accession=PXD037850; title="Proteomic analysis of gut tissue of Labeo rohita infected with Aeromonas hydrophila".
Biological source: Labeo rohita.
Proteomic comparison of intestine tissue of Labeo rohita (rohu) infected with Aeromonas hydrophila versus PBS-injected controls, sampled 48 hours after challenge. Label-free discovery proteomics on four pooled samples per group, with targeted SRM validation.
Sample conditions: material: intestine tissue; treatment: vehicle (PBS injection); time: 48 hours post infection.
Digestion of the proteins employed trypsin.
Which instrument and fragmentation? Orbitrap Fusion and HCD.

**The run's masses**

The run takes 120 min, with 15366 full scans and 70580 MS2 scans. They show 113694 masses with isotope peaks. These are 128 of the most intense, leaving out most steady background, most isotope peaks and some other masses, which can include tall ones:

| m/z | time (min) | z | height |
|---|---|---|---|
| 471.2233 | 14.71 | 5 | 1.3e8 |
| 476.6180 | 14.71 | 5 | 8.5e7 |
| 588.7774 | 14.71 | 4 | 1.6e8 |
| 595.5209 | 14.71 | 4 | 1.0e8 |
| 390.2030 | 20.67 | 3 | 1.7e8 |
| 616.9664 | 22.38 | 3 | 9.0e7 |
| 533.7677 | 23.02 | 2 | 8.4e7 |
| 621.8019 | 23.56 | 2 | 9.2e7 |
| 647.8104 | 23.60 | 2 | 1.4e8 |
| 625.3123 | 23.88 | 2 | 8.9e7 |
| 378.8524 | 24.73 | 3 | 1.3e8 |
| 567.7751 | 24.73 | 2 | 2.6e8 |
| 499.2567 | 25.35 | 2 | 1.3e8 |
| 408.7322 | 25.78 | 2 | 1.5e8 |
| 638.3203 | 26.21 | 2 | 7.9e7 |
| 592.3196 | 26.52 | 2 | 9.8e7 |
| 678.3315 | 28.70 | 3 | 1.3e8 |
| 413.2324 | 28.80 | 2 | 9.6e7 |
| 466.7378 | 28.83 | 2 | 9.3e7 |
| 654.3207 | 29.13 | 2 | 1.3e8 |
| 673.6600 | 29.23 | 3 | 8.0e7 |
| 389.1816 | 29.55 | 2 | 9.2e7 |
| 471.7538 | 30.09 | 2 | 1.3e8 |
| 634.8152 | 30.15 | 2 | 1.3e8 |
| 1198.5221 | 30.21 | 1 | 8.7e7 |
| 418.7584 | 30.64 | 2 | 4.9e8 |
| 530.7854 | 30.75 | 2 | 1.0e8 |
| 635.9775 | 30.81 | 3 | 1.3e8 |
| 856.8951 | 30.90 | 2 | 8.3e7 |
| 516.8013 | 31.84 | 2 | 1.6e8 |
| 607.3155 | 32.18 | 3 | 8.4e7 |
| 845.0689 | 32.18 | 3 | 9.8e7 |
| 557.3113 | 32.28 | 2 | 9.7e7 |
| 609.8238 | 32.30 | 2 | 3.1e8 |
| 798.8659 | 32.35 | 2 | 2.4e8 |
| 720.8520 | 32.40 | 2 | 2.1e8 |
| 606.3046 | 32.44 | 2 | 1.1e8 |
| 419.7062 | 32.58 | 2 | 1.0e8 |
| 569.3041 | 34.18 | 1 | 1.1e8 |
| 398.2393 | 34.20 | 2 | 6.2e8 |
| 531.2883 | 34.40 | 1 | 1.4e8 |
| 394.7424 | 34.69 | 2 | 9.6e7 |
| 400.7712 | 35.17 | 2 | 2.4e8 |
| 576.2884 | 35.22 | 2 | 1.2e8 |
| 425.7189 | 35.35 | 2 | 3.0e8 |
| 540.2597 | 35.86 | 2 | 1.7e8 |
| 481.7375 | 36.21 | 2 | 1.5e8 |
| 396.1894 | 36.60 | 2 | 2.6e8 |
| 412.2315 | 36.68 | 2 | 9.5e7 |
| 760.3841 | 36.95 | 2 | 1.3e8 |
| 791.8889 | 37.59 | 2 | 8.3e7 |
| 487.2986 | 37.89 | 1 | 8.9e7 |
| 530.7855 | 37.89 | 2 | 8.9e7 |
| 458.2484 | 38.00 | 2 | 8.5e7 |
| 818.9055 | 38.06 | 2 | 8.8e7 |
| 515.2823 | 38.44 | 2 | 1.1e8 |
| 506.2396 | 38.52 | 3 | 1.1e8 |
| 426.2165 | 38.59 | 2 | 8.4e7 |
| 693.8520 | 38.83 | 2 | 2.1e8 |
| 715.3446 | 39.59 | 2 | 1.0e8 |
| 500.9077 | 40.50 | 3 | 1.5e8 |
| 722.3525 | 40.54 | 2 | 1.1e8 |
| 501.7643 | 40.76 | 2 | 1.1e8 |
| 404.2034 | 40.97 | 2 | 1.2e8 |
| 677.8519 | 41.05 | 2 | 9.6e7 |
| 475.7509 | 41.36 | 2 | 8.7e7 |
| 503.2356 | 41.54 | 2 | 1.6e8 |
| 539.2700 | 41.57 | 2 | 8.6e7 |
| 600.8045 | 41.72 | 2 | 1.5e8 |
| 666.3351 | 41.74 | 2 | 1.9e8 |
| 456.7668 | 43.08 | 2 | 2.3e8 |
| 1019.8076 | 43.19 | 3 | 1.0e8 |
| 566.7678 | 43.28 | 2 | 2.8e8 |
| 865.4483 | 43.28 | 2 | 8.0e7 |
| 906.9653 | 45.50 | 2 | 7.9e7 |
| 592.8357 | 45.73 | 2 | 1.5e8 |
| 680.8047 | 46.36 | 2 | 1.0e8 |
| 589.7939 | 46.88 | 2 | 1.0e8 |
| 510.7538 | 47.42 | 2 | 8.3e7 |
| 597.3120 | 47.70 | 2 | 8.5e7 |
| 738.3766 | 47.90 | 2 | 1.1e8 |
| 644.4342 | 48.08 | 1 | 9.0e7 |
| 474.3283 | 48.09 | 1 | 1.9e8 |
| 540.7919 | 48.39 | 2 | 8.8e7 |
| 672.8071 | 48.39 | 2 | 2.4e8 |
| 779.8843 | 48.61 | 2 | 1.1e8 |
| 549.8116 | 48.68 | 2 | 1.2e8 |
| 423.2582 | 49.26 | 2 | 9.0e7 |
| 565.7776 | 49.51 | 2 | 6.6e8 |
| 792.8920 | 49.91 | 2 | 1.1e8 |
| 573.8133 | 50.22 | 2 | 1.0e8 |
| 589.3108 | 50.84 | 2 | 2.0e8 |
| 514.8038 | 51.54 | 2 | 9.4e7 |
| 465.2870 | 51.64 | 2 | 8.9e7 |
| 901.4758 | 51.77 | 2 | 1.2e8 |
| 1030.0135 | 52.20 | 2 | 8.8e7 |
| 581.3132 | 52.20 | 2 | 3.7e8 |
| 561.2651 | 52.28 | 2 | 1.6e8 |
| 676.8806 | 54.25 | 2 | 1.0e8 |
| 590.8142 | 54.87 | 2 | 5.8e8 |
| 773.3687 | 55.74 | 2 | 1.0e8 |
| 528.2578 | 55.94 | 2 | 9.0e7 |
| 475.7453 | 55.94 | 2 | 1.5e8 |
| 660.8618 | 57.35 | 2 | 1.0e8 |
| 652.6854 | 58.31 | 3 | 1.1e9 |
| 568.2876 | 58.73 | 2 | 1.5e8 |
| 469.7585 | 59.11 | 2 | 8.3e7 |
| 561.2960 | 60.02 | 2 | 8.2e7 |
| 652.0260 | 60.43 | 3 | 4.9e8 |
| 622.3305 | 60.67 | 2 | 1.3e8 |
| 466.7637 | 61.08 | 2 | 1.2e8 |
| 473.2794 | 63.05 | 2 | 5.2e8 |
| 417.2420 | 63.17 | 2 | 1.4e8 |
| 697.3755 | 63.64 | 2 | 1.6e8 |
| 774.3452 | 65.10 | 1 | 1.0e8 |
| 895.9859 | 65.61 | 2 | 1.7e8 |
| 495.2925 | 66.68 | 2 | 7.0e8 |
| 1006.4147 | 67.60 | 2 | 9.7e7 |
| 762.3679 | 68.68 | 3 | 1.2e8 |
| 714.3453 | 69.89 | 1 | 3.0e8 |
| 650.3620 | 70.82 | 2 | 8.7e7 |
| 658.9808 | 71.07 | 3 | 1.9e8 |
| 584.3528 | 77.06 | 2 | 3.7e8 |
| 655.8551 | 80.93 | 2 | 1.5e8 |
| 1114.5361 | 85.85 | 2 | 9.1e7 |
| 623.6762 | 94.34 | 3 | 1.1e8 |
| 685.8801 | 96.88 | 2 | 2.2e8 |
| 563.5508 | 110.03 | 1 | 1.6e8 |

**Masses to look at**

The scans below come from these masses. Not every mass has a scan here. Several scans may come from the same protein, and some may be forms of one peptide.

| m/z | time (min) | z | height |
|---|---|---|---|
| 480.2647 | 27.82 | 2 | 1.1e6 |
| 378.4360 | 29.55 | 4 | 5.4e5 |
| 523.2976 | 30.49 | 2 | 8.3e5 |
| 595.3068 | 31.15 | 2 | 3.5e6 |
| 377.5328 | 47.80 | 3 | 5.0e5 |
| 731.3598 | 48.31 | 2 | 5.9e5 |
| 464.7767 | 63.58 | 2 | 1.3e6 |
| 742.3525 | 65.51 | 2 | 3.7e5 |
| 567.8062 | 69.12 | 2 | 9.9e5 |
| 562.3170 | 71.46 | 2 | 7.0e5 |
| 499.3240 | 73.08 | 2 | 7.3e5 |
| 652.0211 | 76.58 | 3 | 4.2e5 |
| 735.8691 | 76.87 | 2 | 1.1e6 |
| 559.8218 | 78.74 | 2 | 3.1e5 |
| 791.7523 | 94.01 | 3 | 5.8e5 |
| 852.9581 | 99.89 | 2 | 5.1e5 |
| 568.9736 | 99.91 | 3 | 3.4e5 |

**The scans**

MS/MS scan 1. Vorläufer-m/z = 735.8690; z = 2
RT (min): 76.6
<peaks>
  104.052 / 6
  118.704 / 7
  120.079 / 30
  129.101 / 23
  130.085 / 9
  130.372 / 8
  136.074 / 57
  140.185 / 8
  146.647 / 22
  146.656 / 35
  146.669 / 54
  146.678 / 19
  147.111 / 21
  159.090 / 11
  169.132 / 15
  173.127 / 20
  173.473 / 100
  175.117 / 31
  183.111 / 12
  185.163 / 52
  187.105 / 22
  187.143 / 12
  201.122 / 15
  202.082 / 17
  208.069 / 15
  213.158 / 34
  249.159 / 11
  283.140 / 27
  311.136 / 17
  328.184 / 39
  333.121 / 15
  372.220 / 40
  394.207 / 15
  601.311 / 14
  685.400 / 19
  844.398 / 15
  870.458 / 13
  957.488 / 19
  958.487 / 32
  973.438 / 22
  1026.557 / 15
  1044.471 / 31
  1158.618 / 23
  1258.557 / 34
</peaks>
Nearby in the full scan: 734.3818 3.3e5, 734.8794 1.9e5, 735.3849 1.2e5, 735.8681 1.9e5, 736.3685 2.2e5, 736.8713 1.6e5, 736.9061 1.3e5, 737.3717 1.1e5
ID: LVDVAEMNYFAAK
Reliability: secure
Interpreted peaks:
ion	m/z
imm. Y	136.074
a_2	185.163
b_3	328.184
b_2	213.158
y_11	1258.557
y_9	1044.471
imm. F	120.079
y_1-H2O	129.101
y_8	973.438
y_1	147.111
y_7	844.398
y_2-NH3	201.122
y_1-NH3	130.085
imm. M	104.052

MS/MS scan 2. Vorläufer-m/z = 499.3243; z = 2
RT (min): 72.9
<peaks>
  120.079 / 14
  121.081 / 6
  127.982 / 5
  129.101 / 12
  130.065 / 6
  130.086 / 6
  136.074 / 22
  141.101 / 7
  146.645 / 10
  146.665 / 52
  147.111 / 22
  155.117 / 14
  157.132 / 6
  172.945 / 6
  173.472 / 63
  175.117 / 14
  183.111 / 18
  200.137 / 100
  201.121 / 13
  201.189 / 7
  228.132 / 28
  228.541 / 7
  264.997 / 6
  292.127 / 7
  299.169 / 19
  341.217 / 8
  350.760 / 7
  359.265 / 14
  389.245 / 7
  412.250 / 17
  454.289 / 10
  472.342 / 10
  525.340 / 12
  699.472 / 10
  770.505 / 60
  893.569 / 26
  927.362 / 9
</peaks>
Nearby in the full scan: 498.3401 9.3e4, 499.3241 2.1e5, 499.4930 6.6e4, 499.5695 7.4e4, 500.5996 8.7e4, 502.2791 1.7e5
ID: NLANILLVK
Reliability: probable
Interpreted peaks:
ion	m/z
a_2	200.137
y_7	770.505
b_2	228.132
y_1	147.111
b_3	299.169
internal LANI	412.250
y_3	359.265
y_1-H2O	129.101
y_6	699.472
y_4	472.342
internal NIL	341.217
y_1-NH3	130.086

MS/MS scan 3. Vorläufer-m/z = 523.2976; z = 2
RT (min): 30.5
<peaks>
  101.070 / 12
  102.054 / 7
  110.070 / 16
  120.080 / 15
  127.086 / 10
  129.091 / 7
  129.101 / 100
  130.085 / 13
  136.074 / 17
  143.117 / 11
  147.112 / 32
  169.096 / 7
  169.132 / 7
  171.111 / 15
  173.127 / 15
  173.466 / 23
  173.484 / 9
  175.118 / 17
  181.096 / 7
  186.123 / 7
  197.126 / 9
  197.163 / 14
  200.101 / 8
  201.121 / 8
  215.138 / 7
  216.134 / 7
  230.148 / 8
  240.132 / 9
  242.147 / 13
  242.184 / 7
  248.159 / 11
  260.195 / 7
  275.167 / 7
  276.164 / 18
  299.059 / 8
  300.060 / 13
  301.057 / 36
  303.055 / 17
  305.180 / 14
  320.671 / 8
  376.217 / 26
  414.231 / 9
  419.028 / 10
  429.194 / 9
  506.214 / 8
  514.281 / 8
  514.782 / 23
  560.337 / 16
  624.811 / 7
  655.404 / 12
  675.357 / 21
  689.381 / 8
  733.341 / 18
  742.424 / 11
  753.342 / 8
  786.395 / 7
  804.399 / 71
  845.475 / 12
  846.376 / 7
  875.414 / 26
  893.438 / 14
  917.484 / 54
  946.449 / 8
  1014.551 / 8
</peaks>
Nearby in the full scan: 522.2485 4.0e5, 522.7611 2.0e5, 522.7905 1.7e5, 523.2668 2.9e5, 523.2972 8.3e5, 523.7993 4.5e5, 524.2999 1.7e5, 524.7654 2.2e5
ID: KLEDAIAGTK
Reliability: secure
Interpreted peaks:
ion	m/z
y_1-H2O	129.101
y_8	804.399
y_9	917.484
y_1	147.112
y_4	376.217
precursor-NH3(2+)	514.782
y_7	675.357
y_6	560.337
y_3	305.180
y_1-NH3	130.085
internal IAG	242.147
y_2	248.159
internal LEDA	429.194
precursor-H2O(2+)	514.281
y_2-H2O	230.148
y_8-H2O	786.395
b_2	242.184
imm. E	102.054

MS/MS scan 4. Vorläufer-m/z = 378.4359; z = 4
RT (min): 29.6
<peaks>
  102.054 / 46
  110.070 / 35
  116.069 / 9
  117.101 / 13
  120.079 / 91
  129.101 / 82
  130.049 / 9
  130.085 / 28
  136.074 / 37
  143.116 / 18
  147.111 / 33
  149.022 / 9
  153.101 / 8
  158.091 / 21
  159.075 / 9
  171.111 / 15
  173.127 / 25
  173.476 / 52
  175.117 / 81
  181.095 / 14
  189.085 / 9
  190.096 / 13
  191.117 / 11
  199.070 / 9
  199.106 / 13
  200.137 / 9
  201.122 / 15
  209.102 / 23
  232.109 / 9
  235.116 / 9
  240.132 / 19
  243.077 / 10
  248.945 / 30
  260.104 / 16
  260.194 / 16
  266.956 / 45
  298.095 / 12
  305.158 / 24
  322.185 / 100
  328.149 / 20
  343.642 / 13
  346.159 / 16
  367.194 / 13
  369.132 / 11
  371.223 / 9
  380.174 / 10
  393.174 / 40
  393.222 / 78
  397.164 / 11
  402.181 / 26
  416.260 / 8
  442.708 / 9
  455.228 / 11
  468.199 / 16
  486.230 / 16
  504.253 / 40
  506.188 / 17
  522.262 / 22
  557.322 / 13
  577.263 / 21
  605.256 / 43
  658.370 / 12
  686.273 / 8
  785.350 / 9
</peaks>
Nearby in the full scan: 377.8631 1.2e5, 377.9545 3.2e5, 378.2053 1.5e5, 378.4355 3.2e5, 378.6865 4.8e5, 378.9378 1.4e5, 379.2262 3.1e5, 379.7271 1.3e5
ID: VC[Carbamidomethyl]HAHPTVSEAFR
Reliability: secure
Interpreted peaks:
ion	m/z
y_2	322.185
imm. F	120.079
y_1	175.117
y_3	393.222
imm. E	102.054
b_5	605.256
b_7-H2O(2+)	393.174
y_4-H2O	504.253
imm. H	110.070
b_7(2+)	402.181
internal TV-CO	173.127
y_2-NH3	305.158
internal HA	209.102
y_4	522.262
a_5	577.263
y_1-NH3	158.091
internal C[Carbamidomethyl]HAH	506.188
b_4	468.199
b_2	260.104
internal HAH	346.159
b_9-H2O(2+)	486.230
internal TV	201.122
internal PT-CO	171.111
internal PT-H2O	181.095
internal PT	199.106
internal C[Carbamidomethyl]H	298.095
internal C[Carbamidomethyl]HA	369.132
b_3	397.164
b_8-H2O(2+)	442.708
internal HP	235.116
b_7-H2O	785.350
a_2	232.109

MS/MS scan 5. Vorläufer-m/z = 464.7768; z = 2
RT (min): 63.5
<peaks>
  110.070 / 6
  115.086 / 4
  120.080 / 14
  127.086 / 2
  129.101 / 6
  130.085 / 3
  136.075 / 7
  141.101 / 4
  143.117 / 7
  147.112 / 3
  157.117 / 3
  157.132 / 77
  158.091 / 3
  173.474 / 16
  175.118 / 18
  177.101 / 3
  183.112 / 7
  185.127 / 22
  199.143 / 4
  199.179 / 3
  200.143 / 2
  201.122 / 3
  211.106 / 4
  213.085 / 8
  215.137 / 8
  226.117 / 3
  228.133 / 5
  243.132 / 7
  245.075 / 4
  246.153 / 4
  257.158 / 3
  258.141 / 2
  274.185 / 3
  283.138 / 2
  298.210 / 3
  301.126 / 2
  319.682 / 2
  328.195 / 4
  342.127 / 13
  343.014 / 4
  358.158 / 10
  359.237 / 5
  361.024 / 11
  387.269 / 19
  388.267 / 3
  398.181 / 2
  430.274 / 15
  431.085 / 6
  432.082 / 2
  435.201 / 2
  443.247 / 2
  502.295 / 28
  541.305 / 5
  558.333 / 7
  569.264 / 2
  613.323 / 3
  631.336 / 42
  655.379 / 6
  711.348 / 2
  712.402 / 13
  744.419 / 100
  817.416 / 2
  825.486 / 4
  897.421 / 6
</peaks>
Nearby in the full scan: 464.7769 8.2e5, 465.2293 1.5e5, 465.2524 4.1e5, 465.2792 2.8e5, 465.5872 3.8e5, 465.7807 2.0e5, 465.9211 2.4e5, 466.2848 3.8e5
ID: AILEDIVR
Reliability: secure
Interpreted peaks:
ion	m/z
y_6	744.419
a_2	157.132
y_5	631.336
y_4	502.295
b_2	185.127
y_3	387.269
y_1	175.118
internal LED	358.158
internal LE-CO	215.137
internal LE	243.132
internal ED	245.075
y_5-H2O	613.323
y_2-NH3	257.158
y_1-NH3	158.091
b_3	298.210
y_2	274.185
Probable second peptide in the scan: LNPDELGPQALAR, 3+, precursor 465.25. Ions: b_2 228.133, y_2 246.153, y_3 359.237, y_4 430.274, y_5 558.333, y_6 655.379, y_7 712.402, y_8 825.486

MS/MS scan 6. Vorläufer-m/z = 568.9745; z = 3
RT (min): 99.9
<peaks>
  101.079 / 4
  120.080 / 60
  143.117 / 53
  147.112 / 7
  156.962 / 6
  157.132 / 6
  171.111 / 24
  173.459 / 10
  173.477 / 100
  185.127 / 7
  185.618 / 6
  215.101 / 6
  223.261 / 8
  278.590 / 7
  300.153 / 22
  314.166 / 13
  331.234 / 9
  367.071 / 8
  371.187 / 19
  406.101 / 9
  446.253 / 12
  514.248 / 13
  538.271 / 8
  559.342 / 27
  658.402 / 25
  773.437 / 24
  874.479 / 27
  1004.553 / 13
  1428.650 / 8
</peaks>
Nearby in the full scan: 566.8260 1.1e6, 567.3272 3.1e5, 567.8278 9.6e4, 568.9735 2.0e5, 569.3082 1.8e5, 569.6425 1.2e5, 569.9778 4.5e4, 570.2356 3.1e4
ID: AVEAIEAFTDVIDAIK
Reliability: secure
Interpreted peaks:
ion	m/z
imm. F	120.080
a_2	143.117
y_8	874.479
y_5	559.342
y_6	658.402
b_2	171.111
y_7	773.437
b_3	300.153
b_4	371.187
internal EAI	314.166
y_4	446.253
y_3	331.234
internal AI	185.127
y_1	147.112
internal DV	215.101
internal AI-CO	157.132

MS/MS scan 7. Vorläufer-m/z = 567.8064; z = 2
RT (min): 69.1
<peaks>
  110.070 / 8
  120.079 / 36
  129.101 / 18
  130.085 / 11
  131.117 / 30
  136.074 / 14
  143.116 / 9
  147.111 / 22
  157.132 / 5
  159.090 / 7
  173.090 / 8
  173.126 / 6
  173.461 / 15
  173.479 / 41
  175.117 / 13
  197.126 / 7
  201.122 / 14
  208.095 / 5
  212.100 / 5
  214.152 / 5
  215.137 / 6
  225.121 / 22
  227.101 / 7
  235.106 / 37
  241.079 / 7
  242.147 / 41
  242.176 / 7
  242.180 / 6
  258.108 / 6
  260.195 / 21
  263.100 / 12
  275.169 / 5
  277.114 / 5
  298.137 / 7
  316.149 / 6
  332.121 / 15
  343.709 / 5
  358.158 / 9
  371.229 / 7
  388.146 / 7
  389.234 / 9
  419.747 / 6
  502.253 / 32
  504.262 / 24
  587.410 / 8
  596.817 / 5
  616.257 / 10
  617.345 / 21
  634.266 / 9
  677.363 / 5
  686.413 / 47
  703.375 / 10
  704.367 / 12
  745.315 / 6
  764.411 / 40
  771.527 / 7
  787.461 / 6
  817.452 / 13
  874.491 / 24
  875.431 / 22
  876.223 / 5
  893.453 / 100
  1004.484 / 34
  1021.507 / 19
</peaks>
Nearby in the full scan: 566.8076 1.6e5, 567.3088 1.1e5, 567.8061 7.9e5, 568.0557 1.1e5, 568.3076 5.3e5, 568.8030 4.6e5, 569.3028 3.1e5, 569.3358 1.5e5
ID: IQEFLDELK
Reliability: secure
Interpreted peaks:
ion	m/z
y_7	893.453
b_2	242.147
y_6	764.411
imm. F	120.079
y_8-NH3	1004.484
y_8-H2O(2+)	502.253
y_4	504.262
b_2-NH3	225.121
y_1	147.111
y_5	617.345
y_2	260.195
y_8	1021.507
y_1-H2O	129.101
y_1-NH3	130.085
internal LDE	358.158
y_3	389.234
y_3-H2O	371.229
internal QE	258.108
internal EF	277.114
a_2	214.152

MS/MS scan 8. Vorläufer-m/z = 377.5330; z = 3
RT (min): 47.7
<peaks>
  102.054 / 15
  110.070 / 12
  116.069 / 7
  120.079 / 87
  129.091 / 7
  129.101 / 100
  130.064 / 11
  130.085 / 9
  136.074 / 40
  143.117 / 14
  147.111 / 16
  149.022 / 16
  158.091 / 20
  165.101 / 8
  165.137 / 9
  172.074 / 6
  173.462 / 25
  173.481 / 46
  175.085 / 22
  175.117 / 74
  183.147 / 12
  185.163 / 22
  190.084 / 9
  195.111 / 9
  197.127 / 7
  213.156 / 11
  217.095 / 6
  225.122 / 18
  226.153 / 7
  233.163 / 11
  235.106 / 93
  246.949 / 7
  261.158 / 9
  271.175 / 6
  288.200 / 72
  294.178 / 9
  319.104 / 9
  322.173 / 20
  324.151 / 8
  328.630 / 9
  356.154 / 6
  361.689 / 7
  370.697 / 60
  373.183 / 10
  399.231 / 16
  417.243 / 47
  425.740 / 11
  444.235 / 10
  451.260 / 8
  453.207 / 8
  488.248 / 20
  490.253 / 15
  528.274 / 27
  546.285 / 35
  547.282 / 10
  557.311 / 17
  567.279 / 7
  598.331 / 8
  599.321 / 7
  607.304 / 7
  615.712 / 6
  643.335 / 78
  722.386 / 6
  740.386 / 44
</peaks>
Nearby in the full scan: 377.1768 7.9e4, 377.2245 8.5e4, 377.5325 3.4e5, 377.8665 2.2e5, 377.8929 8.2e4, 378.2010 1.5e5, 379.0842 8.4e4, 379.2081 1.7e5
ID: DFKPPEELR
Reliability: secure
Interpreted peaks:
ion	m/z
a_2	235.106
imm. F	120.079
y_5	643.335
y_1	175.117
y_2	288.200
y_6(2+)	370.697
y_3	417.243
y_6	740.386
y_4	546.285
y_4-H2O	528.274
y_1-NH3	158.091
b_4	488.248
y_5(2+)	322.173
y_3-H2O	399.231
imm. E	102.054
y_7-H2O(2+)	425.740
b_3-H2O	373.183
internal PP	195.111
internal PPE	324.151
y_6-H2O(2+)	361.689
internal KP	226.153
y_2-NH3	271.175

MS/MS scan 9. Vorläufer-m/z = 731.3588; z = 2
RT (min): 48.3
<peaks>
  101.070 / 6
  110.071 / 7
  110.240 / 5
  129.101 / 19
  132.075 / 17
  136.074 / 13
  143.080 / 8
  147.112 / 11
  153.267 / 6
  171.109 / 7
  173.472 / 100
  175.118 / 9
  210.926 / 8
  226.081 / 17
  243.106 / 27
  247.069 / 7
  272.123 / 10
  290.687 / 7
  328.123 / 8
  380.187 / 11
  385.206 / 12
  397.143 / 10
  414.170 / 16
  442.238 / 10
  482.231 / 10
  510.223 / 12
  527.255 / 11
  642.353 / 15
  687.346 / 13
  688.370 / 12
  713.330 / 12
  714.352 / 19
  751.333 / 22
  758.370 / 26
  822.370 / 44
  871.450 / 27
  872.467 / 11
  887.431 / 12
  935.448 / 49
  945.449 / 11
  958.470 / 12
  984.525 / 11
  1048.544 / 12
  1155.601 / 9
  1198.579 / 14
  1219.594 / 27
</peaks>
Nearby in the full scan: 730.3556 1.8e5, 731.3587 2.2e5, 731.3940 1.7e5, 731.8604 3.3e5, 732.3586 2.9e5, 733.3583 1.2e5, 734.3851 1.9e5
ID: NQGNIIANVDM[Oxidation]TR
Reliability: secure
Interpreted peaks:
ion	m/z
y_8	935.448
y_7	822.370
b_2	243.106
y_8-CH4SO	871.450
y_11	1219.594
y_7-CH4SO	758.370
y_6	751.333
b_2-NH3	226.081
b_4	414.170
y_9	1048.544
b_5-NH3	510.223
b_5	527.255
b_4-NH3	397.143
y_11-CH4SO	1155.601
y_1	175.118
imm. Q	101.070

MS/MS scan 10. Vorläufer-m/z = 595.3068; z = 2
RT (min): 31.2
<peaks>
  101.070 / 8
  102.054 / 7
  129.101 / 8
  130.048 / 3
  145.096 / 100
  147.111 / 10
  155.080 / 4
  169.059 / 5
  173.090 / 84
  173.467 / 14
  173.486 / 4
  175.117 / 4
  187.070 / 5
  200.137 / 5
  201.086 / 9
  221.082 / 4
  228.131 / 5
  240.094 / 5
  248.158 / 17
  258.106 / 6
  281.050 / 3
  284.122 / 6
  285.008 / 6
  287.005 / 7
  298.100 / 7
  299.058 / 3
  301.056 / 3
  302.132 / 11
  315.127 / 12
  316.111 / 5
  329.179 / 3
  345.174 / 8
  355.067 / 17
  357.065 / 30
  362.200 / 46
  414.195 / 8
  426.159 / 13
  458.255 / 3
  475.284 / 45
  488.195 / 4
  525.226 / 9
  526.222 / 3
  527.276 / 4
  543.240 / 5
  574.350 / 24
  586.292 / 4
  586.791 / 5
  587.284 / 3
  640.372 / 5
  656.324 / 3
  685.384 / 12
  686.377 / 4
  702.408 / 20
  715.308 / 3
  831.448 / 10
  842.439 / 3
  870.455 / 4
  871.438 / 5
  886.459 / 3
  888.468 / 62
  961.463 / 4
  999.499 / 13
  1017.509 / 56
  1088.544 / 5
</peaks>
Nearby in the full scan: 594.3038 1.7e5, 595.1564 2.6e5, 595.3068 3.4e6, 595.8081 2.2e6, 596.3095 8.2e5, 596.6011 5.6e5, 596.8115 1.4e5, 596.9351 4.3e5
ID: TAEGEQVINTK
Reliability: secure
Interpreted peaks:
ion	m/z
a_2	145.096
b_2	173.090
y_8	888.468
y_9	1017.509
y_3	362.200
y_4	475.284
y_5	574.350
y_6	702.408
y_2	248.158
y_9-H2O	999.499
y_6-NH3	685.384
internal GEQ	315.127
b_3	302.132
y_7	831.448
y_1	147.111
internal AE	201.086
y_1-H2O	129.101
internal GEQV	414.195
y_3-NH3	345.174
imm. Q	101.070
internal EGE-H2O	298.100
imm. E	102.054
b_3-H2O	284.122
internal EQ	258.106
internal EG	187.070
y_8-NH3	871.438
internal EQ-H2O	240.094
internal QV-CO	200.137
precursor-NH3(2+)	586.791
internal EG-H2O	169.059
internal EGE	316.111
internal QV	228.131
y_10	1088.544
b_2-H2O	155.080
y_8-H2O	870.455
precursor-H2O(2+)	586.292
b_5	488.195
y_4-NH3	458.255
internal INT	329.179

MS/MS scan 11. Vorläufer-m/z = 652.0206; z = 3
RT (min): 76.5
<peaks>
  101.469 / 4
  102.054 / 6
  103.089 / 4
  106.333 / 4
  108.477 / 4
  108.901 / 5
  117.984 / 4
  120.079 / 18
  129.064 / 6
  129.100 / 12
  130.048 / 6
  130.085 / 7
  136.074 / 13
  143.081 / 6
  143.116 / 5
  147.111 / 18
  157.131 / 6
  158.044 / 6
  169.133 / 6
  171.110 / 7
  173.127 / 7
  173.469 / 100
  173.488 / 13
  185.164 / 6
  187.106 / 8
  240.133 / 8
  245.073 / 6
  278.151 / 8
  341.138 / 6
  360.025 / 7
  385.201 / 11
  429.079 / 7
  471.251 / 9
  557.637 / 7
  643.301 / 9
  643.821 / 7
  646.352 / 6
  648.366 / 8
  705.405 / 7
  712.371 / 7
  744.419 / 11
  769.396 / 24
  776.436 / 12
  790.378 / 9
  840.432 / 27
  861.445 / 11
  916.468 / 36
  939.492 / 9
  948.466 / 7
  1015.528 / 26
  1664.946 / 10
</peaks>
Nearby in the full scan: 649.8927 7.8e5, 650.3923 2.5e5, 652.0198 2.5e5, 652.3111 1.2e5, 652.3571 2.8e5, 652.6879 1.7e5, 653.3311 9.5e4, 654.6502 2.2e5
ID: VPSIYAIGDVVAGPM[Oxidation]LAHK
Reliability: probable
Interpreted peaks:
ion	m/z
b_9	916.468
y_8	840.432
b_10	1015.528
y_7	769.396
y_1	147.111
imm. Y	136.074
y_1-H2O	129.100
y_8-CH4SO	776.436
y_7(2+)	385.201
b_7	744.419
y_9	939.492
y_6	712.371
y_1-NH3	130.085
a_2	169.133

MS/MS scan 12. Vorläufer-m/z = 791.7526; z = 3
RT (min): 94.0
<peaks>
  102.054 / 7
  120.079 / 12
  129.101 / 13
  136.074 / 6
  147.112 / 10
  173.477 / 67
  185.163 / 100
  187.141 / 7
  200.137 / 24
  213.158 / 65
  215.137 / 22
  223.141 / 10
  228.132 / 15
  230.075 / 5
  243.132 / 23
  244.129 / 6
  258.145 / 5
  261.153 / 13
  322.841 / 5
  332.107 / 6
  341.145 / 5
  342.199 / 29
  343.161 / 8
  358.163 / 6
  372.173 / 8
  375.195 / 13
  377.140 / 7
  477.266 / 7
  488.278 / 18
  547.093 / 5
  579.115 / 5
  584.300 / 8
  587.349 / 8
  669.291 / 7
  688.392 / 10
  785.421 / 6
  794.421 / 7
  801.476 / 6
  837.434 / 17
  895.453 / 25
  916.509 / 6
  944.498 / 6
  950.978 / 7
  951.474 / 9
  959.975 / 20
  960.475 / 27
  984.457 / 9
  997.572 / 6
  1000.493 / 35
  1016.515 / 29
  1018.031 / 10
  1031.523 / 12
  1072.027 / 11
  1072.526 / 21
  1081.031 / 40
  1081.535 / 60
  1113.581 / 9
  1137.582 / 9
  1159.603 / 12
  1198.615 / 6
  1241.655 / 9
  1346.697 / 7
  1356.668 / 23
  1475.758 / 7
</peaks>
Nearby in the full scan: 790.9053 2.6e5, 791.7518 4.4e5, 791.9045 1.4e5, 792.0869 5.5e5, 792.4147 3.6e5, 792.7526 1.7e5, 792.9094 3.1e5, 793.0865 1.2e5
ID: VLELESDLESVKDDLTVLNNK
Reliability: secure
Interpreted peaks:
ion	m/z
a_2	185.163
b_2	213.158
y_19(2+) iso1	1081.535
y_19(2+)	1081.031
y_18(2+)	1016.515
b_3	342.199
y_17(2+) iso1	960.475
y_16(2+)	895.453
internal LE	243.132
internal LT	215.137
y_19-NH3(2+)	1072.526
y_17(2+)	959.975
y_4	488.278
y_2	261.153
y_1-H2O	129.101
y_3	375.195
y_9	1031.523
y_19-H2O(2+)	1072.027
y_1	147.112
y_6	688.392
y_17-H2O(2+) iso1	951.474
y_11-NH3	1241.655
y_20(2+)	1137.582
y_5	587.349
internal ELE	372.173
imm. E	102.054
y_14(2+)	794.421
internal LT-CO	187.141
y_17-H2O(2+)	950.978
y_2-NH3	244.129
internal ESD	332.107
y_8	916.509
y_14-H2O(2+)	785.421
y_7	801.476
Probable second peptide in the scan: NLDQLYNFVSAATK, 2+, precursor 792.41. Ions: b_2 228.132, b_5 584.300, y_8 837.434, y_9 1000.493, y_10 1113.581, y_12 1356.668

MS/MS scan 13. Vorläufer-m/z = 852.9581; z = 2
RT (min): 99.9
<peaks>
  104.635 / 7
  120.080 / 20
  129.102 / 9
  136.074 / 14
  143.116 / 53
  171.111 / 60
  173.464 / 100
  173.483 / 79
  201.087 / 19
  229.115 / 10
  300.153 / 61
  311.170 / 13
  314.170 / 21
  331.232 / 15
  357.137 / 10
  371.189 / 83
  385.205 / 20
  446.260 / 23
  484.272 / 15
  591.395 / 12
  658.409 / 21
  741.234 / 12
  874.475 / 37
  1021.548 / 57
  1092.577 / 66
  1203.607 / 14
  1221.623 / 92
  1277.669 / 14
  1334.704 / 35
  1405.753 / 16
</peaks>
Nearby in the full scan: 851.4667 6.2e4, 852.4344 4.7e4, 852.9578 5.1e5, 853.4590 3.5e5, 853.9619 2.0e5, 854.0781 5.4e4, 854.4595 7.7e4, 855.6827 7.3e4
The same neutral mass as scan 6, at another charge and at about the same time. Recurring here: scan 6's b_2, b_3, b_4, y_3, y_4, y_6 and y_8.
ID: AVEAIEAFTDVIDAIK
Reliability: secure
Interpreted peaks:
ion	m/z
y_11	1221.623
b_4	371.189
y_10	1092.577
b_3	300.153
b_2	171.111
y_9	1021.548
a_2	143.116
y_8	874.475
y_12	1334.704
y_4	446.260
internal EAI	314.170
y_6	658.409
imm. F	120.080
internal AIEA	385.205
internal EA	201.087
y_13	1405.753
b_5	484.272
y_3	331.232
y_11-H2O	1203.607
internal VE	229.115
y_1-H2O	129.102

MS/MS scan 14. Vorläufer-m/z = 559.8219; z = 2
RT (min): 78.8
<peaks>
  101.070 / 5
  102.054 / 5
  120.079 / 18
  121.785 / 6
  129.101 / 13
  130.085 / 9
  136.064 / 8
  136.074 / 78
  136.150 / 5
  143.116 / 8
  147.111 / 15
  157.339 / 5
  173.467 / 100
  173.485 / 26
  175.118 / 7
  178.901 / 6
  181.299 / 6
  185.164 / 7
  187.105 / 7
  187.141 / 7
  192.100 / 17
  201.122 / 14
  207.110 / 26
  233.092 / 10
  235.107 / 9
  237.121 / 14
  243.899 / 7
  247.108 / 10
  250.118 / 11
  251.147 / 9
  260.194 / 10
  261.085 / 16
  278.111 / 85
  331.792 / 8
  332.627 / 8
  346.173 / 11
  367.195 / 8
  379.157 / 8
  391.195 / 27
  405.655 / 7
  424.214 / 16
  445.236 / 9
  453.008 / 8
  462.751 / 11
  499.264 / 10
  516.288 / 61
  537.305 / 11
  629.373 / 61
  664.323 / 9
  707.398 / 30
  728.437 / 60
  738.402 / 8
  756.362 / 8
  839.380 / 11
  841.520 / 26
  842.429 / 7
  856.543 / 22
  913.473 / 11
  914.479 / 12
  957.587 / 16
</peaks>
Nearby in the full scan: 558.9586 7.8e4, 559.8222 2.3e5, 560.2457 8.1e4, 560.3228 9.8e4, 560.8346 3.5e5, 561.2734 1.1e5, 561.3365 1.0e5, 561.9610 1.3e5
ID: YNIVLPPFR
Reliability: secure
Interpreted peaks:
ion	m/z
b_2	278.111
imm. Y	136.074
y_4	516.288
y_5	629.373
y_6	728.437
b_3	391.195
y_7	841.520
imm. F	120.079
b_2-NH3	261.085
a_2	250.118
y_4-NH3	499.264
y_1	175.118

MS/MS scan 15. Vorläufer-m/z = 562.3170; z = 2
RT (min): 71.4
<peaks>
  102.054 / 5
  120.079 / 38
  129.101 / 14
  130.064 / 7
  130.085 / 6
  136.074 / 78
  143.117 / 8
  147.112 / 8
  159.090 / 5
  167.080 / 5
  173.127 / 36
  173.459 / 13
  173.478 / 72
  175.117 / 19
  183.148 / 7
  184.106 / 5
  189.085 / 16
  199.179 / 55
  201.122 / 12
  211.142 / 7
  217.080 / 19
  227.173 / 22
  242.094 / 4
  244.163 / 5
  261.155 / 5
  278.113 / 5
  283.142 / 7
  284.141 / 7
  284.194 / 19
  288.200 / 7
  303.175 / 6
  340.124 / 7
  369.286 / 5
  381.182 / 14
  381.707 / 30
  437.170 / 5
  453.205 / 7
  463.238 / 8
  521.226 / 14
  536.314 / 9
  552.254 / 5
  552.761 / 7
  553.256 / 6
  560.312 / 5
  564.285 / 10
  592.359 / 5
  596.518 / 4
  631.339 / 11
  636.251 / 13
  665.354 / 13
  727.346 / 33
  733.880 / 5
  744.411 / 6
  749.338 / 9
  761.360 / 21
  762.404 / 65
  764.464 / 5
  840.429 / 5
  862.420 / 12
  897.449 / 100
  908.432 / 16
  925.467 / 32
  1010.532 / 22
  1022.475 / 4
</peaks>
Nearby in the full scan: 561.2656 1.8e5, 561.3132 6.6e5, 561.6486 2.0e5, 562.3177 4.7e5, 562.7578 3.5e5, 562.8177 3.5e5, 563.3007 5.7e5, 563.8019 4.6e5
ID: ILGLYNFQR
Reliability: secure
Interpreted peaks:
ion	m/z
y_7	897.449
imm. Y	136.074
a_2	199.179
imm. F	120.079
y_5	727.346
y_8	1010.532
b_2	227.173
y_1	175.117
b_3	284.194
y_4	564.285
y_2	303.175
y_6	840.429

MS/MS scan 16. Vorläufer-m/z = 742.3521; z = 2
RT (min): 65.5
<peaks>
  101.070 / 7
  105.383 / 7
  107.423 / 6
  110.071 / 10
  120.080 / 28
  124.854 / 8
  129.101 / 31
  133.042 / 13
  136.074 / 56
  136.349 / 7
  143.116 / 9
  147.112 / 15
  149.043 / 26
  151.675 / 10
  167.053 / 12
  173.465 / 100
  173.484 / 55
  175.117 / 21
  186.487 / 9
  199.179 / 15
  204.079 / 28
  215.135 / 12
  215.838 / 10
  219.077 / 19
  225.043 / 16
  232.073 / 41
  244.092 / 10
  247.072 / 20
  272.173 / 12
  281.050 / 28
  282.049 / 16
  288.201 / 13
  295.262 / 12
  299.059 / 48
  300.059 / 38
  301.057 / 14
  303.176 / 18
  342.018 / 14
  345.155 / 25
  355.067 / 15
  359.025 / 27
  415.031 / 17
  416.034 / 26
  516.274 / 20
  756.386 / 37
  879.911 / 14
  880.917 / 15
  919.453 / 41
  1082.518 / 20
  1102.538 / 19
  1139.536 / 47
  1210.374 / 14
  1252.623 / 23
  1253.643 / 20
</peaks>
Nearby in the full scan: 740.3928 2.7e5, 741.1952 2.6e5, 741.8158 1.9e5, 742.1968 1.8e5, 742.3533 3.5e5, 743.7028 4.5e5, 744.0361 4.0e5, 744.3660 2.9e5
ID: C[Carbamidomethyl]ALGYYGNPLAER
Reliability: secure
Interpreted peaks:
ion	m/z
imm. Y	136.074
y_10	1139.536
y_8	919.453
b_2	232.073
y_7	756.386
a_2	204.079
b_3	345.155
y_11	1252.623
y_1	175.117
y_9	1082.518
a_1	133.042

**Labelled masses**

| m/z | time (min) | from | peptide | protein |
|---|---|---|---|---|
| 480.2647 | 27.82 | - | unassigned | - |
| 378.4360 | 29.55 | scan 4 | VC[Carbamidomethyl]HAHPTVSEAFR | Dihydrolipoyl dehydrogenase (A0ABQ8LEW6) |
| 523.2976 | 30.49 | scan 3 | KLEDAIAGTK | Laminin subunit alpha-3 (A0ABQ8LKR2) |
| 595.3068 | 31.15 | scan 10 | TAEGEQVINTK | Dihydrolipoyl dehydrogenase (A0ABQ8LEW6) |
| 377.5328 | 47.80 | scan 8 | DFKPPEELR | Laminin subunit alpha-3 (A0ABQ8LKR2) |
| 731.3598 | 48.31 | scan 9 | NQGNIIANVDM[Oxidation]TR | Laminin subunit alpha-3 (A0ABQ8LKR2) |
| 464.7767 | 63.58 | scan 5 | AILEDIVR | Long-chain-fatty-acid--CoA ligase (A0ABQ8M2L5) |
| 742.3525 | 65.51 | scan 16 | C[Carbamidomethyl]ALGYYGNPLAER | Laminin subunit alpha-3 (A0ABQ8LKR2) |
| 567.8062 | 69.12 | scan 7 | IQEFLDELK | Laminin subunit alpha-3 (A0ABQ8LKR2) |
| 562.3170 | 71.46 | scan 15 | ILGLYNFQR | Laminin subunit alpha-3 (A0ABQ8LKR2) |
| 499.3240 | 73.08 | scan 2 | NLANILLVK | Laminin subunit alpha-3 (A0ABQ8LKR2) |
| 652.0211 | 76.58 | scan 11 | VPSIYAIGDVVAGPM[Oxidation]LAHK | Dihydrolipoyl dehydrogenase (A0ABQ8LEW6) |
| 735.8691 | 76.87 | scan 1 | LVDVAEMNYFAAK | Long-chain-fatty-acid--CoA ligase (A0ABQ8M2L5) |
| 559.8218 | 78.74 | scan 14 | YNIVLPPFR | Laminin subunit alpha-3 (A0ABQ8LKR2) |
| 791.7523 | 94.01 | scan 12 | VLELESDLESVKDDLTVLNNK | Laminin subunit alpha-3 (A0ABQ8LKR2) |
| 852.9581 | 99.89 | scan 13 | AVEAIEAFTDVIDAIK | a variant or close relative of Laminin subunit alpha-3 (A0ABQ8LKR2) |
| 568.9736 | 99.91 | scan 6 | AVEAIEAFTDVIDAIK | a variant or close relative of Laminin subunit alpha-3 (A0ABQ8LKR2) |

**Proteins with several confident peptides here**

- Scans 1 and 5: 2 peptides of Long-chain-fatty-acid--CoA ligase (H4Q32_021217, A0ABQ8M2L5). These scans cover residues 502-514 and 644-651 of its 709 residues.
- Scans 2, 3, 6, 7, 8, 9, 12, 13, 14, 15 and 16: 10 peptides of Laminin subunit alpha-3 (H4Q32_000434, A0ABQ8LKR2) or of its close relatives.
- Scans 4, 10 and 11: 3 peptides of Dihydrolipoyl dehydrogenase (H4Q32_018335, A0ABQ8LEW6). These scans cover residues 165-175, 345-363 and 481-493 of its 507 residues.